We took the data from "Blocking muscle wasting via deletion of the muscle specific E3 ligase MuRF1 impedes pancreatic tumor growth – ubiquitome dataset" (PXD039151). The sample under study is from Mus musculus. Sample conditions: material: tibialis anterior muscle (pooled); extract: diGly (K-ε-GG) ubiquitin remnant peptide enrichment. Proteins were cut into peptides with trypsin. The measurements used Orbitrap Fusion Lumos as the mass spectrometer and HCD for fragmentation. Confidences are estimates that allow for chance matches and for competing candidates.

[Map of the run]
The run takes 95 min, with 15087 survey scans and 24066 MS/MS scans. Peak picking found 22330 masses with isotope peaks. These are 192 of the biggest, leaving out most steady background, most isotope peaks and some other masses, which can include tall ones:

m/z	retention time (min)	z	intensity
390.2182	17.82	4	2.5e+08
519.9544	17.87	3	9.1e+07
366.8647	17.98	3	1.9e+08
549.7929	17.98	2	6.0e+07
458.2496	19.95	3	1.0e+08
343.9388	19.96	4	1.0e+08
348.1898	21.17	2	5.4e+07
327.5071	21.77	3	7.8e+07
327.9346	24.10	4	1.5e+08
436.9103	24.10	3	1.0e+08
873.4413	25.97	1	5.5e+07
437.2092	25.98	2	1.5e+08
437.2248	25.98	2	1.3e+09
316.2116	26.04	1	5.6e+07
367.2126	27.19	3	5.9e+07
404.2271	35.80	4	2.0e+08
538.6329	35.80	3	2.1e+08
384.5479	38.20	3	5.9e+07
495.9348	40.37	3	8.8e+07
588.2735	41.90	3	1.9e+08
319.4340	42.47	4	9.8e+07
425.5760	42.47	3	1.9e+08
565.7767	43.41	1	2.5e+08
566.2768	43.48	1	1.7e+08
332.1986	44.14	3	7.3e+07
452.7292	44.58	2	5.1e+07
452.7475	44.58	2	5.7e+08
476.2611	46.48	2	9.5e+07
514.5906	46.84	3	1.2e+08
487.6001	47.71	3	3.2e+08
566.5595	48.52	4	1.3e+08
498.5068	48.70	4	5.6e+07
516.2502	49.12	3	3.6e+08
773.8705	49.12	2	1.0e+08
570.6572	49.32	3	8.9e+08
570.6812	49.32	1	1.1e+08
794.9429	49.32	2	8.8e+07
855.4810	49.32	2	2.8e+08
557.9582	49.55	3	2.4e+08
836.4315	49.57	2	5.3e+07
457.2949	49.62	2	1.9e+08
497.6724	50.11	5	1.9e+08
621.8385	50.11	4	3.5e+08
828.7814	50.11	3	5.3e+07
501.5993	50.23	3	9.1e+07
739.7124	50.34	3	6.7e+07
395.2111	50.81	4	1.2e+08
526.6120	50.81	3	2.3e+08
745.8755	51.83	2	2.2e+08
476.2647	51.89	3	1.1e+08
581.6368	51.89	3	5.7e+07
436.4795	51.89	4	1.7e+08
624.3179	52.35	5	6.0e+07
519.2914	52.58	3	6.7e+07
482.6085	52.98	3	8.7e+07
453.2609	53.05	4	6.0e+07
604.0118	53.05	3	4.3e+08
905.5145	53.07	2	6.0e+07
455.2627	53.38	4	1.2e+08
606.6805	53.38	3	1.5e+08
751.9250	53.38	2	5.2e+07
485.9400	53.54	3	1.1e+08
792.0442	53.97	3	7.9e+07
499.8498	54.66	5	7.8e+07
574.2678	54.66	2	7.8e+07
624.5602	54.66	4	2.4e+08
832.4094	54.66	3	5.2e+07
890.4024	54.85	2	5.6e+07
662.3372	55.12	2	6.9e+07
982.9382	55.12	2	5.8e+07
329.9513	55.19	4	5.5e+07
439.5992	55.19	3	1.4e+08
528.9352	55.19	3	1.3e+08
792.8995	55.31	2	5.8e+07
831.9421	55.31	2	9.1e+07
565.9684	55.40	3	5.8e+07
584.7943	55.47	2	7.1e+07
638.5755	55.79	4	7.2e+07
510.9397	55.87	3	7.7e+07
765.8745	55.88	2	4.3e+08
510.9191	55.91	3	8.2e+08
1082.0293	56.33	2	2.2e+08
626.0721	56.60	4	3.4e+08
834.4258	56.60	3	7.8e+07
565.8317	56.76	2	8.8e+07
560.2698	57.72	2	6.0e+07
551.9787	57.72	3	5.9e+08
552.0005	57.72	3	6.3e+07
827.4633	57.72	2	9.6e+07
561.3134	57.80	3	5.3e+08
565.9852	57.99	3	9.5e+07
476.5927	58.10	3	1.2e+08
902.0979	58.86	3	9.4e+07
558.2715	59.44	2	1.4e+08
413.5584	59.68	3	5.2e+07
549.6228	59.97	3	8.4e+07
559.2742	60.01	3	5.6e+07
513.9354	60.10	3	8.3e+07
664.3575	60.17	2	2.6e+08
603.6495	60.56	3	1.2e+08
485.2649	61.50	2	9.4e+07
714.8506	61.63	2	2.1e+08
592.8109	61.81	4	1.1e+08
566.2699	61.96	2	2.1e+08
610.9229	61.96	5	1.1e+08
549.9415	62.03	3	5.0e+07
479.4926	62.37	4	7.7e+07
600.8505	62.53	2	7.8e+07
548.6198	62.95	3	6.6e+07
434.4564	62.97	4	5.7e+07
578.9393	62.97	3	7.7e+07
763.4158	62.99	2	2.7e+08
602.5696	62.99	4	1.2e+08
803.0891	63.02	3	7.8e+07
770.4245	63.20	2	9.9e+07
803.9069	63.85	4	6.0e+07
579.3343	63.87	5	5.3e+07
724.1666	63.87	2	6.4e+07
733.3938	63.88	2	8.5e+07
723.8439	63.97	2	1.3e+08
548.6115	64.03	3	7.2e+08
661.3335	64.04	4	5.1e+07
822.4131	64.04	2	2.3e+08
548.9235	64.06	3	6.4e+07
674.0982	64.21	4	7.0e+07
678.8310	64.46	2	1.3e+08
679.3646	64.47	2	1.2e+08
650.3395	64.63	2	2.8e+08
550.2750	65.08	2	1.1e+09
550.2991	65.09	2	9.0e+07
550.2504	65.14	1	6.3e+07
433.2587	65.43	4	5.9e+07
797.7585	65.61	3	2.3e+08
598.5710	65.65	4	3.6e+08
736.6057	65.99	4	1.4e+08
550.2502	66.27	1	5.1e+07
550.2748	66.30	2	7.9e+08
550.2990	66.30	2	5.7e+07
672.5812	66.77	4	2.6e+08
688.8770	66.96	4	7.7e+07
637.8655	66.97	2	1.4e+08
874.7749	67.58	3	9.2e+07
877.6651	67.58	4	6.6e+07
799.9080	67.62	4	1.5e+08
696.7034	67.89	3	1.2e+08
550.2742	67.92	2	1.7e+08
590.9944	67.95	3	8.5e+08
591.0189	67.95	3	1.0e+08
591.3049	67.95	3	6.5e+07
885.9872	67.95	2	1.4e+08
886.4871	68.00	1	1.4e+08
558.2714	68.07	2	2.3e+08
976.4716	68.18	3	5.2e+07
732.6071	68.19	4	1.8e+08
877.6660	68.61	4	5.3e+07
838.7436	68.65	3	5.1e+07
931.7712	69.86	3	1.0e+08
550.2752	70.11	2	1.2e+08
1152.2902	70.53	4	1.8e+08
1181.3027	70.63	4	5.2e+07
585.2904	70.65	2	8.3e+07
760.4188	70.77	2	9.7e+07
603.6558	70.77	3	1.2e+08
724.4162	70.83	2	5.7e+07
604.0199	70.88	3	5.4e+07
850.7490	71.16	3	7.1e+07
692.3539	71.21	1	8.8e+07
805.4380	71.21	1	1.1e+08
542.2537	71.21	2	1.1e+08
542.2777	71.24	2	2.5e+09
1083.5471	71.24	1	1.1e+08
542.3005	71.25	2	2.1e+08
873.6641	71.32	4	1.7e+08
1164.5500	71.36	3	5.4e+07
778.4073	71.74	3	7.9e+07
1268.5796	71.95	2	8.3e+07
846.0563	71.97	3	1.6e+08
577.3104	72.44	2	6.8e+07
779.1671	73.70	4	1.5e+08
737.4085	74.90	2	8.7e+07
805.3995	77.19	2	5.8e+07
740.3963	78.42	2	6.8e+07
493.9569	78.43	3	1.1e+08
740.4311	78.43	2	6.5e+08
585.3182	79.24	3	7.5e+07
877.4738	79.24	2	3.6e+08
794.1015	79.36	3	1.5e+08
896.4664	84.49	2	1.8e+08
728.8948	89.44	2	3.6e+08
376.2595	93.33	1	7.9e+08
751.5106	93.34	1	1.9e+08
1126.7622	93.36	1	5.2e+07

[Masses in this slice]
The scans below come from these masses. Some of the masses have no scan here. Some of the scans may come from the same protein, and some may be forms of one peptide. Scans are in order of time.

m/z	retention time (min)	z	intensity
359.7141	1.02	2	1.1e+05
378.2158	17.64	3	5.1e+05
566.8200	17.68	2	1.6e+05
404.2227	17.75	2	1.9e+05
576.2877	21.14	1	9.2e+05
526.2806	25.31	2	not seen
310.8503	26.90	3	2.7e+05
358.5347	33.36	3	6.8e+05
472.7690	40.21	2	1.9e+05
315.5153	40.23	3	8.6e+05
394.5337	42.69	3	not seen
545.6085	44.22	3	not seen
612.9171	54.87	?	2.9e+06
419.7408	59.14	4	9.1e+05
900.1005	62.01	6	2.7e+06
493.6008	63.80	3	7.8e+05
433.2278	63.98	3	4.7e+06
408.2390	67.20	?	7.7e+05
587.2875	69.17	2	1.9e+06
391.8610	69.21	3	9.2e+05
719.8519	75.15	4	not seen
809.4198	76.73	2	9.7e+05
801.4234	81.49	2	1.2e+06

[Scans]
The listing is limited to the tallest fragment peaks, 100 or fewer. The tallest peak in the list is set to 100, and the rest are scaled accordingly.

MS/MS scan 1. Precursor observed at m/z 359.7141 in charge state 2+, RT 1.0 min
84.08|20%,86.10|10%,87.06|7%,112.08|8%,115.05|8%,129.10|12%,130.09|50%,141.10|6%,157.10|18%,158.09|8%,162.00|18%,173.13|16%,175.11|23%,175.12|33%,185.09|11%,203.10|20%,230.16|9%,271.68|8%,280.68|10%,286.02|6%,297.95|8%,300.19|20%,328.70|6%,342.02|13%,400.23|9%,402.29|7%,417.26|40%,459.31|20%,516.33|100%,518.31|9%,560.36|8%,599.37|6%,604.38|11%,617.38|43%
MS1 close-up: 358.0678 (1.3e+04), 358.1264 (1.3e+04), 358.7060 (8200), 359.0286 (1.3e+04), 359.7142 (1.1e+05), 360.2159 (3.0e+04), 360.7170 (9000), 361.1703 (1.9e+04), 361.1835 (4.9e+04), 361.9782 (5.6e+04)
What each peak is: 175.12 = y1 +R, 417.26 = y4 +GKG, 516.33 = y5 +V, 617.38 = y6 +T, 203.10 = b2 +TT, 158.09 = y1-NH3, 400.23 = y4-NH3, 599.37 = y6-H2O, 300.19 = y6-H2O++, 185.09 = b2-H2O, 175.11 = a2, 129.10 = VG-CO internal, 157.10 = VG internal, 84.08 = K-NH3 immonium
Sequence: TTVGKGR [very high]
Protein: Uncharacterized protein (1700009J07Rik, Q9D4Z3)

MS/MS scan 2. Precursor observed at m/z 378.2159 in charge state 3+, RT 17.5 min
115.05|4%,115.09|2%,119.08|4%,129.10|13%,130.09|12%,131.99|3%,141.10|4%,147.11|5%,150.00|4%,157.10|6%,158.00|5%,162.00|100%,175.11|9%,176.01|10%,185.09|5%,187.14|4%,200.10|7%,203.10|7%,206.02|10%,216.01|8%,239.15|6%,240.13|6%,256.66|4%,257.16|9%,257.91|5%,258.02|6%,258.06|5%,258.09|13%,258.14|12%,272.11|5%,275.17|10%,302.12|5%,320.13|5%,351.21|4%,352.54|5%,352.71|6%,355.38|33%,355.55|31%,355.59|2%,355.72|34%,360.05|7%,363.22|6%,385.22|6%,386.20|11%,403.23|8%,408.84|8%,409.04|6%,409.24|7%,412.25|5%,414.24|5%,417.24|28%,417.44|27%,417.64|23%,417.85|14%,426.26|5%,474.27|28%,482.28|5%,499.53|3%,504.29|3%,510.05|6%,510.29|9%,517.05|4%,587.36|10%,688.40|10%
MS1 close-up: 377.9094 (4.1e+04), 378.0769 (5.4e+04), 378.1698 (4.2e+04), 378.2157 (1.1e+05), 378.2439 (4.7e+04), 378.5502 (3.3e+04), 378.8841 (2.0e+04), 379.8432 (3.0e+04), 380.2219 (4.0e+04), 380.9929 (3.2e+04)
What each peak is: 147.11 = y1 +K, 275.17 = y2 +Q, 403.23 = y3 +Q, 474.27 = y4 +A, 587.36 = y5 +L, 688.40 = y6 +T, 203.10 = b2 +TT, 129.10 = y1-H2O, 130.09 = y1-NH3, 257.16 = y2-H2O, 258.14 = y2-NH3, 385.22 = y3-H2O, 386.20 = y3-NH3, 185.09 = b2-H2O, 175.11 = a2, 417.24 = a3
Sequence: TTK(gg)TLAQQK [very high]
Protein: Vesicle-associated membrane protein 5 (Vamp5, Q9Z2P8)

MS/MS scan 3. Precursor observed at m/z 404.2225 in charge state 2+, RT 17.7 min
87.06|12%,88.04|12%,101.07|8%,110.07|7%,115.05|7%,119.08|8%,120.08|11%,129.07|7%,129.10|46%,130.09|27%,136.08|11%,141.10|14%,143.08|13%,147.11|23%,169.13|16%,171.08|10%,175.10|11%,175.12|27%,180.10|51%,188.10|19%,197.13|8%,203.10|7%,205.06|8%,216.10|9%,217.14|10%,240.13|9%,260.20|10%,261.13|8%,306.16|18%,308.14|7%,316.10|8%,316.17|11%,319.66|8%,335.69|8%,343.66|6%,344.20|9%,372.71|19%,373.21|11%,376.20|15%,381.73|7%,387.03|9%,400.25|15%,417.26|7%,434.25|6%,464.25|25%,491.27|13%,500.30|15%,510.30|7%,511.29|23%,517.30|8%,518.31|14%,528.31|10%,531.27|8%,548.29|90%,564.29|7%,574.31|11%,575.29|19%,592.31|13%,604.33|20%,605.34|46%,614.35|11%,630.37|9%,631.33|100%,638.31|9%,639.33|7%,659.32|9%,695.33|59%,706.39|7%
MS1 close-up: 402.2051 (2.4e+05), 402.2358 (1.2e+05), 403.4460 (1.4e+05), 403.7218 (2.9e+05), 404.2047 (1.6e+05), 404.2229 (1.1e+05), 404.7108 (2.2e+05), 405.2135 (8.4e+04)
What each peak is: no ion series assigned
Sequence: no peptide assigned

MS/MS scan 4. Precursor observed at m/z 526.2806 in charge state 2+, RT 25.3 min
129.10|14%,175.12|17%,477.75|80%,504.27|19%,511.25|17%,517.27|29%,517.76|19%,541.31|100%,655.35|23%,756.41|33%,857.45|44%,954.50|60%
What each peak is: 175.12 = y1 +R, 541.31 = y5, 655.35 = y6 +N, 756.41 = y7 +T, 857.45 = y8 +T, 954.50 = y9 +P, 477.75 = y9++, 511.25 = b5, 517.27 = prec-H2O++, 517.76 = prec-NH3++
Sequence: PPTTNPPTAR [very high]
Protein: NADH dehydrogenase [ubiquinone] 1 alpha subcomplex subunit 12 (Ndufa12, Q7TMF3)

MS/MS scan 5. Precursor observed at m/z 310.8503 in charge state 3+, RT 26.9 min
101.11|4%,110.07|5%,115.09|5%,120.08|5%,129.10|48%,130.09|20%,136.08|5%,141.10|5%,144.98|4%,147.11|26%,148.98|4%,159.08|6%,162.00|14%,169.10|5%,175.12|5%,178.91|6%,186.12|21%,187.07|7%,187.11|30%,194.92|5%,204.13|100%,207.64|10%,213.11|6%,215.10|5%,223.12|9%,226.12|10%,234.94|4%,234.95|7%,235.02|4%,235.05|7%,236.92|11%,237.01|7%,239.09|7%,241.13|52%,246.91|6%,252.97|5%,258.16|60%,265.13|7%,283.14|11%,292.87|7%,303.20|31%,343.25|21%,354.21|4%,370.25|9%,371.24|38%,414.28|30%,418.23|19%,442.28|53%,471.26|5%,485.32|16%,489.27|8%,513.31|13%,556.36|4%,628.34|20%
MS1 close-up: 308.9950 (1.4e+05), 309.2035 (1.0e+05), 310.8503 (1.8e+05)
What each peak is: 147.11 = y1 +K, 204.13 = y2 +G, 303.20 = y3 +V, 418.23 = y4 +D, 489.27 = y5 +A, 258.16 = b2 +TR, 371.24 = b3 +L, 186.12 = b3++, 442.28 = b4 +A, 513.31 = b5 +A, 628.34 = b6 +D, 129.10 = y1-H2O, 130.09 = y1-NH3, 187.11 = y2-NH3, 471.26 = y5-H2O, 241.13 = b2-NH3, 354.21 = b3-NH3, 343.25 = a3, 414.28 = a4, 485.32 = a5, 159.08 = AD-CO internal, 187.07 = AD internal, 215.10 = DV internal, 101.11 = K immonium
Sequence: TRLAADVGK [very high]
Protein: ADP/ATP translocase 1 (Slc25a4, P48962) (or a close relative)

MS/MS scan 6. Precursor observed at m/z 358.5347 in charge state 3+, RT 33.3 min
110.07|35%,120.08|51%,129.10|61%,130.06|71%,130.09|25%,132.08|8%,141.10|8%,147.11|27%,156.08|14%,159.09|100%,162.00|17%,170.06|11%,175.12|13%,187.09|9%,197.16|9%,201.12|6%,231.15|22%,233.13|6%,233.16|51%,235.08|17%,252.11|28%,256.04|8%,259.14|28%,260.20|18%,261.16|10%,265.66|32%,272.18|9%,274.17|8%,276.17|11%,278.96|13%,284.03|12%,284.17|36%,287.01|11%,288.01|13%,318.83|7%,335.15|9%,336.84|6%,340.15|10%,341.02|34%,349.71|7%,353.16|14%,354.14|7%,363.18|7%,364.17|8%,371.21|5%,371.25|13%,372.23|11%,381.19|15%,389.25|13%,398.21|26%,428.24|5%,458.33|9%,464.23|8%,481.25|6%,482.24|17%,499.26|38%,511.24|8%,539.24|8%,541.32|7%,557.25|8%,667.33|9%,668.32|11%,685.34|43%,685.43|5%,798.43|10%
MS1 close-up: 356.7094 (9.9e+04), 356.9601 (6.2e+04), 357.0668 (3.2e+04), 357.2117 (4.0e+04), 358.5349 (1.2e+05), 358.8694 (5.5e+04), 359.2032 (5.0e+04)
What each peak is: 147.11 = y1 +K, 284.17 = y2 +H, 398.21 = y3 +N, 499.26 = y4 +T, 685.34 = y5 +W, 798.43 = y6 +I, 276.17 = b2 +KF, 389.25 = b3 +I, 129.10 = y1-H2O, 130.09 = y1-NH3, 381.19 = y3-NH3, 481.25 = y4-H2O, 482.24 = y4-NH3, 667.33 = y5-H2O, 668.32 = y5-NH3, 259.14 = b2-NH3, 371.25 = b3-H2O, 372.23 = b3-NH3, 233.16 = FI-CO internal, 252.11 = NH internal, 261.16 = FI internal, 335.15 = TNH-H2O internal, 353.16 = TNH internal, 110.07 = H immonium, 120.08 = F immonium, 159.09 = W immonium
Sequence: KFIWTNHK [very high]
Protein: NADH dehydrogenase [ubiquinone] 1 alpha subcomplex subunit 12 (Ndufa12, Q7TMF3)

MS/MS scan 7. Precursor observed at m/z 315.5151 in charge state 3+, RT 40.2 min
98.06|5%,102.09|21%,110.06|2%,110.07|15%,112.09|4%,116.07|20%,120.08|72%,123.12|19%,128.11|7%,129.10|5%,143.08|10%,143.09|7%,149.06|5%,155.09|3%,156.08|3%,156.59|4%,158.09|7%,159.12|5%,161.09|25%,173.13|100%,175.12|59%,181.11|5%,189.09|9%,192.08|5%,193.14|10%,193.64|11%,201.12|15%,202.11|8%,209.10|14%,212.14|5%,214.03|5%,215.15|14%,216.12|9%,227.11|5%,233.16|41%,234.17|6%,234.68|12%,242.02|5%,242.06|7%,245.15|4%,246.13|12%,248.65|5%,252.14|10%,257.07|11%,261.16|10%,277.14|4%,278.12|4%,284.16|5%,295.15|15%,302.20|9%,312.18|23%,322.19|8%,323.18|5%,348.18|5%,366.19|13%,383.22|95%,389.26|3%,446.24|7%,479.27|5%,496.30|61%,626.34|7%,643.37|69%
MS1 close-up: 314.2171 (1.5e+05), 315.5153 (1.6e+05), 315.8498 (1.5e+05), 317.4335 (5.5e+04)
What each peak is: 175.12 = y1 +R, 312.18 = y2 +H, 156.59 = y2++, 383.22 = y3 +A, 496.30 = y4 +I, 248.65 = y4++, 643.37 = y5 +F, 322.19 = y5++, 189.09 = b2 +TS, 158.09 = y1-NH3, 295.15 = y2-NH3, 366.19 = y3-NH3, 479.27 = y4-NH3, 626.34 = y5-NH3, 284.16 = b3-H2O, 161.09 = a2, 173.13 = SI-CO internal, 181.11 = AH-CO internal, 201.12 = SI internal, 209.10 = AH internal, 233.16 = IF-CO internal, 261.16 = IF internal, 110.07 = H immonium, 112.09 = R-NH3 immonium, 120.08 = F immonium
Sequence: TSIFIAHR [very high]
Protein: Iron-sulfur clusters transporter ABCB7, mitochondrial (Abcb7, Q61102)

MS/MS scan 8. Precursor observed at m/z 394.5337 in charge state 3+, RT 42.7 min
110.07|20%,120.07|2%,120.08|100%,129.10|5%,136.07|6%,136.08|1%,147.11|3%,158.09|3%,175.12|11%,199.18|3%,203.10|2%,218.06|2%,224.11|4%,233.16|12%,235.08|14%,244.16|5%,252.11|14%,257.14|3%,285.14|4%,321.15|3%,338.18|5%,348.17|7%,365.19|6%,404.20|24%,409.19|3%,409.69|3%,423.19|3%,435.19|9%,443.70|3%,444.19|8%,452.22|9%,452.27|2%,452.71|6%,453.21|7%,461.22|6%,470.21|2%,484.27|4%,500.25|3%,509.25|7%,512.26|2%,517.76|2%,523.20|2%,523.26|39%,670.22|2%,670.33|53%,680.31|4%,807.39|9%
What each peak is: 175.12 = y1 +R, 338.18 = y2 +Y, 452.22 = y3 +N, 523.26 = y4 +A, 670.33 = y5 +F, 807.39 = y6 +H, 404.20 = y6++, 461.22 = y7++ +N, 517.76 = y8++ +L, 512.26 = b4, 158.09 = y1-NH3, 321.15 = y2-NH3, 452.71 = y7-NH3++, 509.25 = y8-NH3++, 233.16 = a2, 484.27 = a4, 224.11 = NH-CO internal, 252.11 = NH internal, 257.14 = HF-CO internal, 285.14 = HF internal, 365.19 = LNH internal, 110.07 = H immonium, 120.08 = F immonium, 136.07 = Y immonium
Sequence: FLNHFANYR [very high]
Protein: NADH dehydrogenase [ubiquinone] 1 alpha subcomplex subunit 9, mitochondrial (Ndufa9, Q9DC69)

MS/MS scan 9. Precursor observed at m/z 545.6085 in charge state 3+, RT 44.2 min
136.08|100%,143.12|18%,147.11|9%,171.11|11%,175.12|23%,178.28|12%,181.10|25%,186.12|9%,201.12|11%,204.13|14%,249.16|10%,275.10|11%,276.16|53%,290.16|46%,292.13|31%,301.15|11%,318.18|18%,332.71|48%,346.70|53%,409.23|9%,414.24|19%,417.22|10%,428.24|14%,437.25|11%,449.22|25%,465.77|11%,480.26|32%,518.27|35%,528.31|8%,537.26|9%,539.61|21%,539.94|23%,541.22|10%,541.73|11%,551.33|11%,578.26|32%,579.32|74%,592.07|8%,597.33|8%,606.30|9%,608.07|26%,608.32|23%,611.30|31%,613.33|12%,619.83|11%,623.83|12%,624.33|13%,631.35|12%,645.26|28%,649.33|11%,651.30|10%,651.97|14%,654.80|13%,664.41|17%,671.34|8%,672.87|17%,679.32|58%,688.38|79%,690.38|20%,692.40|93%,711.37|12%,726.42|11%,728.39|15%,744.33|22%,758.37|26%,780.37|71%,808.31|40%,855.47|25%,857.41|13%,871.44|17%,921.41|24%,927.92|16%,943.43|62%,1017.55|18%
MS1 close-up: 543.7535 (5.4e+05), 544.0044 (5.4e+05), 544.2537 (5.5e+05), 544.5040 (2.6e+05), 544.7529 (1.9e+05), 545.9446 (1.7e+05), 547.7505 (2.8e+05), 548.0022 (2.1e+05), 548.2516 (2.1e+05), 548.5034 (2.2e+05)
What each peak is: 147.11 = y1 +K, 204.13 = y2 +G, 318.18 = y3 +N, 449.22 = y4 +M, 578.26 = y5 +E, 679.32 = y6 +T, 780.37 = y7 +T, 943.43 = y8 +Y, 671.34 = y11++ +WVI, 480.26 = b3 +HRW, 579.32 = b4 +V, 290.16 = b4++, 692.40 = b5 +I, 346.70 = b5++, 855.47 = b6 +Y, 428.24 = b6++, 186.12 = y2-H2O, 301.15 = y3-NH3, 276.16 = b2-H2O, 551.33 = a4, 664.41 = a5, 539.61 = prec-H2O+++, 539.94 = prec-NH3+++, 136.08 = Y immonium
Sequence: HRWVIYTTEMNGK [very high]
Protein: NADH dehydrogenase [ubiquinone] 1 alpha subcomplex subunit 12 (Ndufa12, Q7TMF3)

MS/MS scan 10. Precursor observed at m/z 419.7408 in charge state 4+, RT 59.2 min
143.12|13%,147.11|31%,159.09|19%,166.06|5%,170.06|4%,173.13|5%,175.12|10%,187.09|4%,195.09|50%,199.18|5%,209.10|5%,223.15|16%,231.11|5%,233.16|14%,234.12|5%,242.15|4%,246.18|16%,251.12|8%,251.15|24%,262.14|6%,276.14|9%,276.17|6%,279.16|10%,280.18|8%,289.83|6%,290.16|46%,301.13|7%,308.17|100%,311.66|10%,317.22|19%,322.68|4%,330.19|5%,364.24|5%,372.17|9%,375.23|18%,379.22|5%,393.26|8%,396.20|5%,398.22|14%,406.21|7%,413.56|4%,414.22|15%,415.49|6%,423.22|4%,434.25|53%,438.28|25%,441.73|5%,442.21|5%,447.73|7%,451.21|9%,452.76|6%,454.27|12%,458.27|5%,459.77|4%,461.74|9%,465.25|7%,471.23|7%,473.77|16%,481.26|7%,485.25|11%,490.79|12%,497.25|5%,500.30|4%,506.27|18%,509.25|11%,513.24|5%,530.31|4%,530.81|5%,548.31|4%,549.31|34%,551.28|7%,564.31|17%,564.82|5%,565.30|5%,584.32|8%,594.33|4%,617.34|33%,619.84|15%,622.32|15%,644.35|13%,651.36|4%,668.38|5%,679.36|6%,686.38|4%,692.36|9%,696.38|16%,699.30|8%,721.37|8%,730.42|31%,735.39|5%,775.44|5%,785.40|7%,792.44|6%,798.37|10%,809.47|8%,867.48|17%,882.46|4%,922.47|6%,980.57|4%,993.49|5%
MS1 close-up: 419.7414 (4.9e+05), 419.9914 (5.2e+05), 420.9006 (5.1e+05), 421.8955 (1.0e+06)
What each peak is: 147.11 = y1 +K, 246.18 = y2 +V, 317.22 = y3 +A, 454.27 = y4 +H, 617.34 = y5 +Y, 730.42 = y6 +I, 867.48 = y7 +H, 434.25 = y7++, 289.83 = y7+++, 980.57 = y8 +L, 490.79 = y8++, 195.09 = b2 +HG, 308.17 = b3 +I, 549.31 = b5 +LQ, 696.38 = b6 +F, 809.47 = b7 +L, 473.77 = b8++ +H, 530.31 = b9++ +I, 619.84 = y10-NH3++, 290.16 = b3-H2O, 679.36 = b6-NH3, 792.44 = b7-NH3, 465.25 = b8-NH3++, 280.18 = a3, 668.38 = a6, 415.49 = prec-NH3++++, 209.10 = HA internal, 223.15 = LH-CO internal, 242.15 = LQ internal, 251.15 = LH internal, 301.13 = YH internal, 364.24 = LHI internal, 372.17 = YHA internal, 398.22 = FLH internal, 414.22 = HIY internal, 471.23 = YHAV internal, 485.25 = IYHA internal, 530.81 = b9++ isotope
Sequence: HGILQFLHIYHAVK [very high]
Protein: Glutamate--cysteine ligase catalytic subunit (Gclc, P97494)

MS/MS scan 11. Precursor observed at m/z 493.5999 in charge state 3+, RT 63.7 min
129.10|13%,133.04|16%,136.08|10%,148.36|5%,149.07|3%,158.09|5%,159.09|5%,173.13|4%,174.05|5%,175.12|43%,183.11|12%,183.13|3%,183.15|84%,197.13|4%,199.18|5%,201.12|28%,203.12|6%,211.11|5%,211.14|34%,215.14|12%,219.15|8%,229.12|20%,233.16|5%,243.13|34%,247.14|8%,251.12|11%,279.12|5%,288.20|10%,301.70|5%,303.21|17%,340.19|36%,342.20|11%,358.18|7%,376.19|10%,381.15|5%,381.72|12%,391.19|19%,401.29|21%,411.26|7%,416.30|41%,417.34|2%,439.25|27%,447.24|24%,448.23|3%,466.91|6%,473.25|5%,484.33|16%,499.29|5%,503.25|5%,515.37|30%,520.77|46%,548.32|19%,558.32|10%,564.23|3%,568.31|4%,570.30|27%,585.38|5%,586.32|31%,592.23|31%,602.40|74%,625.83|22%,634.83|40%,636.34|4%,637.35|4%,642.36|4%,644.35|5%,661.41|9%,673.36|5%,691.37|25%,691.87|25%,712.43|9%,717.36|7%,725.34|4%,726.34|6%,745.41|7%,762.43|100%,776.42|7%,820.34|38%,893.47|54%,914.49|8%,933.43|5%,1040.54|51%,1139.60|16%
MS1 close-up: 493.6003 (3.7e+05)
What each peak is: 175.12 = y1 +R, 303.21 = y2 +K, 416.30 = y3 +L, 515.37 = y4 +V, 602.40 = y5 +S, 301.70 = y5++, 762.43 = y6 +C(cam), 381.72 = y6++, 893.47 = y7 +M, 447.24 = y7++, 1040.54 = y8 +F, 520.77 = y8++, 1139.60 = y9 +V, 570.30 = y9++, 634.83 = y10++ +E, 691.37 = y11++ +L, 211.14 = b2 +PL, 340.19 = b3 +E, 439.25 = b4 +V, 586.32 = b5 +F, 717.36 = b6 +M, 158.09 = y1-NH3, 585.38 = y5-NH3, 745.41 = y6-NH3, 625.83 = y10-H2O++, 568.31 = b5-H2O, 183.15 = a2, 411.26 = a4, 201.12 = EV-CO internal, 211.11 = EV-H2O internal, 215.14 = LE-CO internal, 219.15 = VF-CO internal, 229.12 = EV internal, 243.13 = LE internal, 247.14 = VF internal, 251.12 = FM-CO internal, 279.12 = FM internal, 342.20 = LEV internal, 358.18 = EVF-H2O internal, 376.19 = EVF internal, 133.04 = C(cam) immonium, 691.87 = y11++ isotope
Sequence: PLEVFMC(cam)SVLKR [very high]
Protein: Small COPII coat GTPase SAR1B (Sar1b, Q9CQC9)

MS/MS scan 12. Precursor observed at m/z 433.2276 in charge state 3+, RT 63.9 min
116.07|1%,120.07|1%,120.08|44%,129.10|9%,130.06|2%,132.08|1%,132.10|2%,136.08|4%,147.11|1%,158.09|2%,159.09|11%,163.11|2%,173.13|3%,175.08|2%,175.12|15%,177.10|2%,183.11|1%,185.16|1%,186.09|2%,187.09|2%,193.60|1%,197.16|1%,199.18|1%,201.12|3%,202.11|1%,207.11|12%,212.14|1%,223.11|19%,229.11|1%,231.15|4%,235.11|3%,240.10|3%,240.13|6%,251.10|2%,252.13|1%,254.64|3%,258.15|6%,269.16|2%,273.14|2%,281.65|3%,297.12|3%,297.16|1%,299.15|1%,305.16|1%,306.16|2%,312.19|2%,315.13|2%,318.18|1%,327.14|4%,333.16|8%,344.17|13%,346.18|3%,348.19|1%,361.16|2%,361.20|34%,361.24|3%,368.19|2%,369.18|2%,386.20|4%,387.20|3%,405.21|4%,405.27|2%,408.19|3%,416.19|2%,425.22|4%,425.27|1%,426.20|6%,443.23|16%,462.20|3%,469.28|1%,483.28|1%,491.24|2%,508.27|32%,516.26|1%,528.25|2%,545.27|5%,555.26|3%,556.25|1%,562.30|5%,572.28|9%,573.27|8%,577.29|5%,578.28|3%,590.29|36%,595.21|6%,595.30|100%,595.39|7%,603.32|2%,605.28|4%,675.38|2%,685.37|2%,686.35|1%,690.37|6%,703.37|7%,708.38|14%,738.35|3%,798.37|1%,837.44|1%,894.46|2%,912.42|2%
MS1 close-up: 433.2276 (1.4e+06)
What each peak is: 175.12 = y1 +R, 361.20 = y2 +W, 508.27 = y3 +F, 254.64 = y3++, 595.30 = y4 +S, 708.38 = y5 +L, 258.15 = b2 +KE, 386.20 = b3 +Q, 193.60 = b3++, 443.23 = b4 +G, 590.29 = b5 +F, 703.37 = b6 +L, 158.09 = y1-NH3, 344.17 = y2-NH3, 491.24 = y3-NH3, 577.29 = y4-H2O, 578.28 = y4-NH3, 690.37 = y5-H2O, 346.18 = y5-NH3++, 837.44 = y6-H2O, 894.46 = y7-H2O, 240.13 = b2-H2O, 368.19 = b3-H2O, 369.18 = b3-NH3, 425.22 = b4-H2O, 426.20 = b4-NH3, 572.28 = b5-H2O, 573.27 = b5-NH3, 685.37 = b6-H2O, 686.35 = b6-NH3, 387.20 = b7-NH3++, 562.30 = a5, 675.38 = a6, 173.13 = LS-CO internal, 183.11 = LS-H2O internal, 186.09 = QG internal, 201.12 = LS internal, 207.11 = SF-CO internal, 235.11 = SF internal, 297.12 = EQG-H2O internal, 315.13 = EQG internal, 318.18 = GFL internal, 333.16 = QGF internal, 348.19 = FLS internal, 405.21 = GFLS internal, 462.20 = EQGF internal, 120.08 = F immonium, 159.09 = W immonium
Sequence: KEQGFLSFWR [very high]
Protein: ADP/ATP translocase 1 (Slc25a4, P48962)

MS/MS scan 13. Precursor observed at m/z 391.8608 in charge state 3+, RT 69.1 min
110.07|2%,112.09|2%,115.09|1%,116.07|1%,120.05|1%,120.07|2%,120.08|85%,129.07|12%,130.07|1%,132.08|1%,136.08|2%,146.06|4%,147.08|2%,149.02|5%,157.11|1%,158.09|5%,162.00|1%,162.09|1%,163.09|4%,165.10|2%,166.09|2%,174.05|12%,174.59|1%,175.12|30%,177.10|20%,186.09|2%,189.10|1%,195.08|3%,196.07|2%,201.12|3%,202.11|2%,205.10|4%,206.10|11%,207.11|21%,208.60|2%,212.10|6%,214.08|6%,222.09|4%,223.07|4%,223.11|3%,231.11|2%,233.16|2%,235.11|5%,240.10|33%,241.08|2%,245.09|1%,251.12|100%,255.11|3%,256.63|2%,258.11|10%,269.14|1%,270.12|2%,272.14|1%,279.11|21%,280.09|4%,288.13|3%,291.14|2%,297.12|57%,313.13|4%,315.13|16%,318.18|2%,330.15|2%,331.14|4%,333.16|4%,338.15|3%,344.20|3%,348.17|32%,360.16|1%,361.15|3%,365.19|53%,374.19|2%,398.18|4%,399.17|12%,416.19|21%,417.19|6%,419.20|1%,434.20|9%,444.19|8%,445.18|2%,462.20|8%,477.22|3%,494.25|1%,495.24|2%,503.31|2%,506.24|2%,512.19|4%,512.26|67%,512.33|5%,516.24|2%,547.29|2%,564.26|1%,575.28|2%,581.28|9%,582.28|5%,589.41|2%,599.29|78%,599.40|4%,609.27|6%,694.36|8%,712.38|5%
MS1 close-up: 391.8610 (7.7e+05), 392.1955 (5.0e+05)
What each peak is: 175.12 = y1 +R, 365.19 = y2 +W(kyn), 512.26 = y3 +F, 256.63 = y3++, 599.29 = y4 +S, 712.38 = y5 +L, 258.11 = b2 +EQ, 315.13 = b3 +G, 462.20 = b4 +F, 575.28 = b5 +L, 157.11 = y1-H2O, 158.09 = y1-NH3, 348.17 = y2-NH3, 174.59 = y2-NH3++, 494.25 = y3-H2O, 495.24 = y3-NH3, 581.28 = y4-H2O, 694.36 = y5-H2O, 240.10 = b2-H2O, 241.08 = b2-NH3, 297.12 = b3-H2O, 444.19 = b4-H2O, 434.20 = a4, 547.29 = a5, 177.10 = GF-CO internal, 186.09 = QG internal, 201.12 = LS internal, 205.10 = GF internal, 207.11 = SF-CO internal, 235.11 = SF internal, 318.18 = GFL internal, 333.16 = QGF internal, 338.15 = FW(kyn) internal, 112.09 = R-NH3 immonium, 120.08 = F immonium
Sequence: EQGFLSFW(kyn)R [high]
Protein: ADP/ATP translocase 1 (Slc25a4, P48962)

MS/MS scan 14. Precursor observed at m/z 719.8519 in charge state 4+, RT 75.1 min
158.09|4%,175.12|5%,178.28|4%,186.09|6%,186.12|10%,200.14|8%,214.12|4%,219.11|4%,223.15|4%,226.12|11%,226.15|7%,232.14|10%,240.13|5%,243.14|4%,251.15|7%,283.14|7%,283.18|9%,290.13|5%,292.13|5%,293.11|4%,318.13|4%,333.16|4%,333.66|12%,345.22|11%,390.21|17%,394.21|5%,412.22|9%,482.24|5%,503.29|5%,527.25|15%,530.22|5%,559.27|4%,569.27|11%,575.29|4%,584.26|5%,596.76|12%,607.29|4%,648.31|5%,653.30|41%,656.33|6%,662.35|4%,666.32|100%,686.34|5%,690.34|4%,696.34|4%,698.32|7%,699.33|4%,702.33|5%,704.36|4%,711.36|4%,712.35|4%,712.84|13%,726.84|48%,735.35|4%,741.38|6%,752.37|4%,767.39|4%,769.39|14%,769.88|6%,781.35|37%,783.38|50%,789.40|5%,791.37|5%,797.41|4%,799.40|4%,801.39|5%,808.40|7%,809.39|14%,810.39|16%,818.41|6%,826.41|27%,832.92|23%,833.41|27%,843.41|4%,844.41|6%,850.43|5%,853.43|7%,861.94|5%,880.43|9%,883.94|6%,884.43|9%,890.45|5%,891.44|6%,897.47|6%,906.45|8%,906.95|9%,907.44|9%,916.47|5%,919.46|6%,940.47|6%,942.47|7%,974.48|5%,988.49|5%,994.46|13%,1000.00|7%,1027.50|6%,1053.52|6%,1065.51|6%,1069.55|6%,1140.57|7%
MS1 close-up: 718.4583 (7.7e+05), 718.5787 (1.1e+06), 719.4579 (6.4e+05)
What each peak is: 175.12 = y1 +R, 482.24 = y4 +SGY, 569.27 = y5 +S, 666.32 = y6 +P, 333.66 = y6++, 781.35 = y7 +D, 880.43 = y8 +V, 994.46 = y9 +N, 1065.51 = y10 +A, 318.13 = b2 +MW, 596.76 = b10++, 653.30 = b11++ +L, 726.84 = b12++ +F, 783.38 = b13++ +L, 832.92 = b14++ +V, 906.45 = b15++ +F, 158.09 = y1-NH3, 648.31 = y6-H2O, 290.13 = a2, 186.09 = AN internal, 186.12 = NV-CO internal, 214.12 = NV internal, 219.11 = FA internal, 333.16 = FAN internal, 906.95 = b15++ isotope
Sequence: MWISHAEHAELFLVFANVDPSSGYR [very high]
Protein: Short/branched chain specific acyl-CoA dehydrogenase, mitochondrial (Acadsb, Q9DBL1)

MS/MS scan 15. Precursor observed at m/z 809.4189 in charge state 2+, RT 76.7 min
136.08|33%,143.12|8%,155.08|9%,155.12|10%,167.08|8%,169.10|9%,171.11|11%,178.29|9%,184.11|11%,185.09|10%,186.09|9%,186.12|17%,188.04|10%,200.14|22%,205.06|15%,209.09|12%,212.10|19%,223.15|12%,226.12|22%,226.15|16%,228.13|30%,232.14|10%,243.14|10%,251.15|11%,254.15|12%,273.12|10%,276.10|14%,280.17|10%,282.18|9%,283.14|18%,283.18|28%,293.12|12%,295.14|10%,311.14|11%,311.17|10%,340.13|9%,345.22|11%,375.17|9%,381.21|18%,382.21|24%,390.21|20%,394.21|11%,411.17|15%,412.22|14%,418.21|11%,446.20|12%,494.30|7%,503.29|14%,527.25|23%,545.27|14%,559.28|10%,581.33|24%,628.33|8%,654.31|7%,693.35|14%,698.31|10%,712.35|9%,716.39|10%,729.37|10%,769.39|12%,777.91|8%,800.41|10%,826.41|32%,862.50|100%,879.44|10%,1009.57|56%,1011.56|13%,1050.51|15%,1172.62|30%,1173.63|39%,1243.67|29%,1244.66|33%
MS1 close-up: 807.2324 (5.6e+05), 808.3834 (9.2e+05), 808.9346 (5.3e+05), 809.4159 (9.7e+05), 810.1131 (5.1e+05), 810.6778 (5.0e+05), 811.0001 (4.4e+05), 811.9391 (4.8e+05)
What each peak is: 381.21 = y3 +SFK, 494.30 = y4 +L, 581.33 = y5 +S, 862.50 = y8 +PAI, 1009.57 = y9 +F, 1172.62 = y10 +Y, 1243.67 = y11 +A, 171.11 = b2 +GL, 228.13 = b3 +G, 375.17 = b4 +M(ox), 446.20 = b5 +A, 311.17 = b4-CH4SO, 382.21 = b5-CH4SO, 545.27 = b6-CH4SO, 1173.63 = b12-CH4SO, 143.12 = a2, 200.14 = a3, 418.21 = a5, 800.41 = prec-H2O++, 276.10 = GM(ox)A internal, 282.18 = PAI internal, 136.08 = Y immonium, 1244.66 = y11 isotope
Sequence: GLGM(ox)AYFPAISLSFK [very high]
Protein: E3 ubiquitin-protein ligase RNF123 (Rnf123, Q5XPI3)

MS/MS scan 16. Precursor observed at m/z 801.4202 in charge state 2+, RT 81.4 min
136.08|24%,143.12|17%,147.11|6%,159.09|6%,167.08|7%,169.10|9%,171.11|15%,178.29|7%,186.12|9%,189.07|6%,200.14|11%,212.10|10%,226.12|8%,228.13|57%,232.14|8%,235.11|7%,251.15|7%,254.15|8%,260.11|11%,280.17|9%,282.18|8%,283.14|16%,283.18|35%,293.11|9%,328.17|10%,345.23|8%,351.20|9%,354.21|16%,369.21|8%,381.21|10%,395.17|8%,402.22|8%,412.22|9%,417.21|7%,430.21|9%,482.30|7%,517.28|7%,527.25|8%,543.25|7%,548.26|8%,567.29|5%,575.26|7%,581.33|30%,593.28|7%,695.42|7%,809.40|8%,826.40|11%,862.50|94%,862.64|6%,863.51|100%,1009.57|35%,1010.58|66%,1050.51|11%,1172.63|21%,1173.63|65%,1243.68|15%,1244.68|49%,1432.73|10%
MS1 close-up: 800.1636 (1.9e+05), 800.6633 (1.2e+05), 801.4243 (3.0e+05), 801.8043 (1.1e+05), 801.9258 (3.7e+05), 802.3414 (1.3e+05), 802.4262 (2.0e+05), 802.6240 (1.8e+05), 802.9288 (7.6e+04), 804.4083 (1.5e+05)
Against scan 15, the neutral mass is about 16.00 Da lighter. Recurring here: that scan's b2, b3, y3, y5, y8, y9, y10 and y11. Shifted by that mass: that scan's b5 to 430.21.
What each peak is: 147.11 = y1 +K, 381.21 = y3 +SF, 581.33 = y5 +SL, 862.50 = y8 +PAI, 1009.57 = y9 +F, 1172.63 = y10 +Y, 1243.68 = y11 +A, 171.11 = b2 +GL, 228.13 = b3 +G, 430.21 = b5 +MA, 575.26 = b6-H2O, 143.12 = a2, 200.14 = a3, 402.22 = a5, 260.11 = GMA internal, 282.18 = PAI internal, 369.21 = PAIS internal, 482.30 = PAISL internal, 136.08 = Y immonium, 863.51 = y8 isotope
Sequence: GLGMAYFPAISLSFK [very high]
Protein: E3 ubiquitin-protein ligase RNF123 (Rnf123, Q5XPI3)

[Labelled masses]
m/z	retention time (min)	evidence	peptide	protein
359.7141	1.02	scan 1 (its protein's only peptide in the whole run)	TTVGKGR	Uncharacterized protein (Q9D4Z3) (rests on one peptide)
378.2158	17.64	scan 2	TTK(gg)TLAQQK	Vamp5
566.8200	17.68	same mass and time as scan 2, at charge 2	TTK(gg)TLAQQK	Vamp5
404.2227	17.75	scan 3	not assigned	-
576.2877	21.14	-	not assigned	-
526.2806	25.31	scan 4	PPTTNPPTAR	Ndufa12
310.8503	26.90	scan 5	TRLAADVGK	Slc25a4 (or a close relative)
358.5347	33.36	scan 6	KFIWTNHK	Ndufa12
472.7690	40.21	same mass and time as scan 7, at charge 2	TSIFIAHR	Abcb7
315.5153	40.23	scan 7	TSIFIAHR	Abcb7
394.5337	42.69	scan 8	FLNHFANYR	Ndufa9
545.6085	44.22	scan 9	HRWVIYTTEMNGK	Ndufa12
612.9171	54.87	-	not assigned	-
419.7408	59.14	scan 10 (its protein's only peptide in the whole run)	HGILQFLHIYHAVK	Gclc (rests on one peptide)
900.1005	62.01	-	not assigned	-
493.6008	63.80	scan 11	PLEVFMC(cam)SVLKR	Sar1b
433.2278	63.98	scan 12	KEQGFLSFWR	Slc25a4
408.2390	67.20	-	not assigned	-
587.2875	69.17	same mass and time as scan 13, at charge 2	EQGFLSFW(kyn)R	Slc25a4
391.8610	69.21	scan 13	EQGFLSFW(kyn)R	Slc25a4
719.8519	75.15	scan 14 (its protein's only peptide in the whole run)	MWISHAEHAELFLVFANVDPSSGYR	Acadsb (rests on one peptide)
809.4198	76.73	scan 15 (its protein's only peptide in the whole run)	GLGM(ox)AYFPAISLSFK	Rnf123 (rests on one peptide)
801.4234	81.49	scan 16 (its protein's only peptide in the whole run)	GLGMAYFPAISLSFK	Rnf123 (rests on one peptide)

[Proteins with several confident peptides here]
- Scans 4, 6 and 9: 3 peptides of NADH dehydrogenase [ubiquinone] 1 alpha subcomplex subunit 12 (Ndufa12, Q7TMF3). These scans cover residues 59-71 and 97-114 of its 145 residues.
- Scans 5, 12 and 13: 3 peptides of ADP/ATP translocase 1 (Slc25a4, P48962). These scans cover residues 63-72 and 139-147 of its 298 residues. 1 of the peptides could also come from a close relative.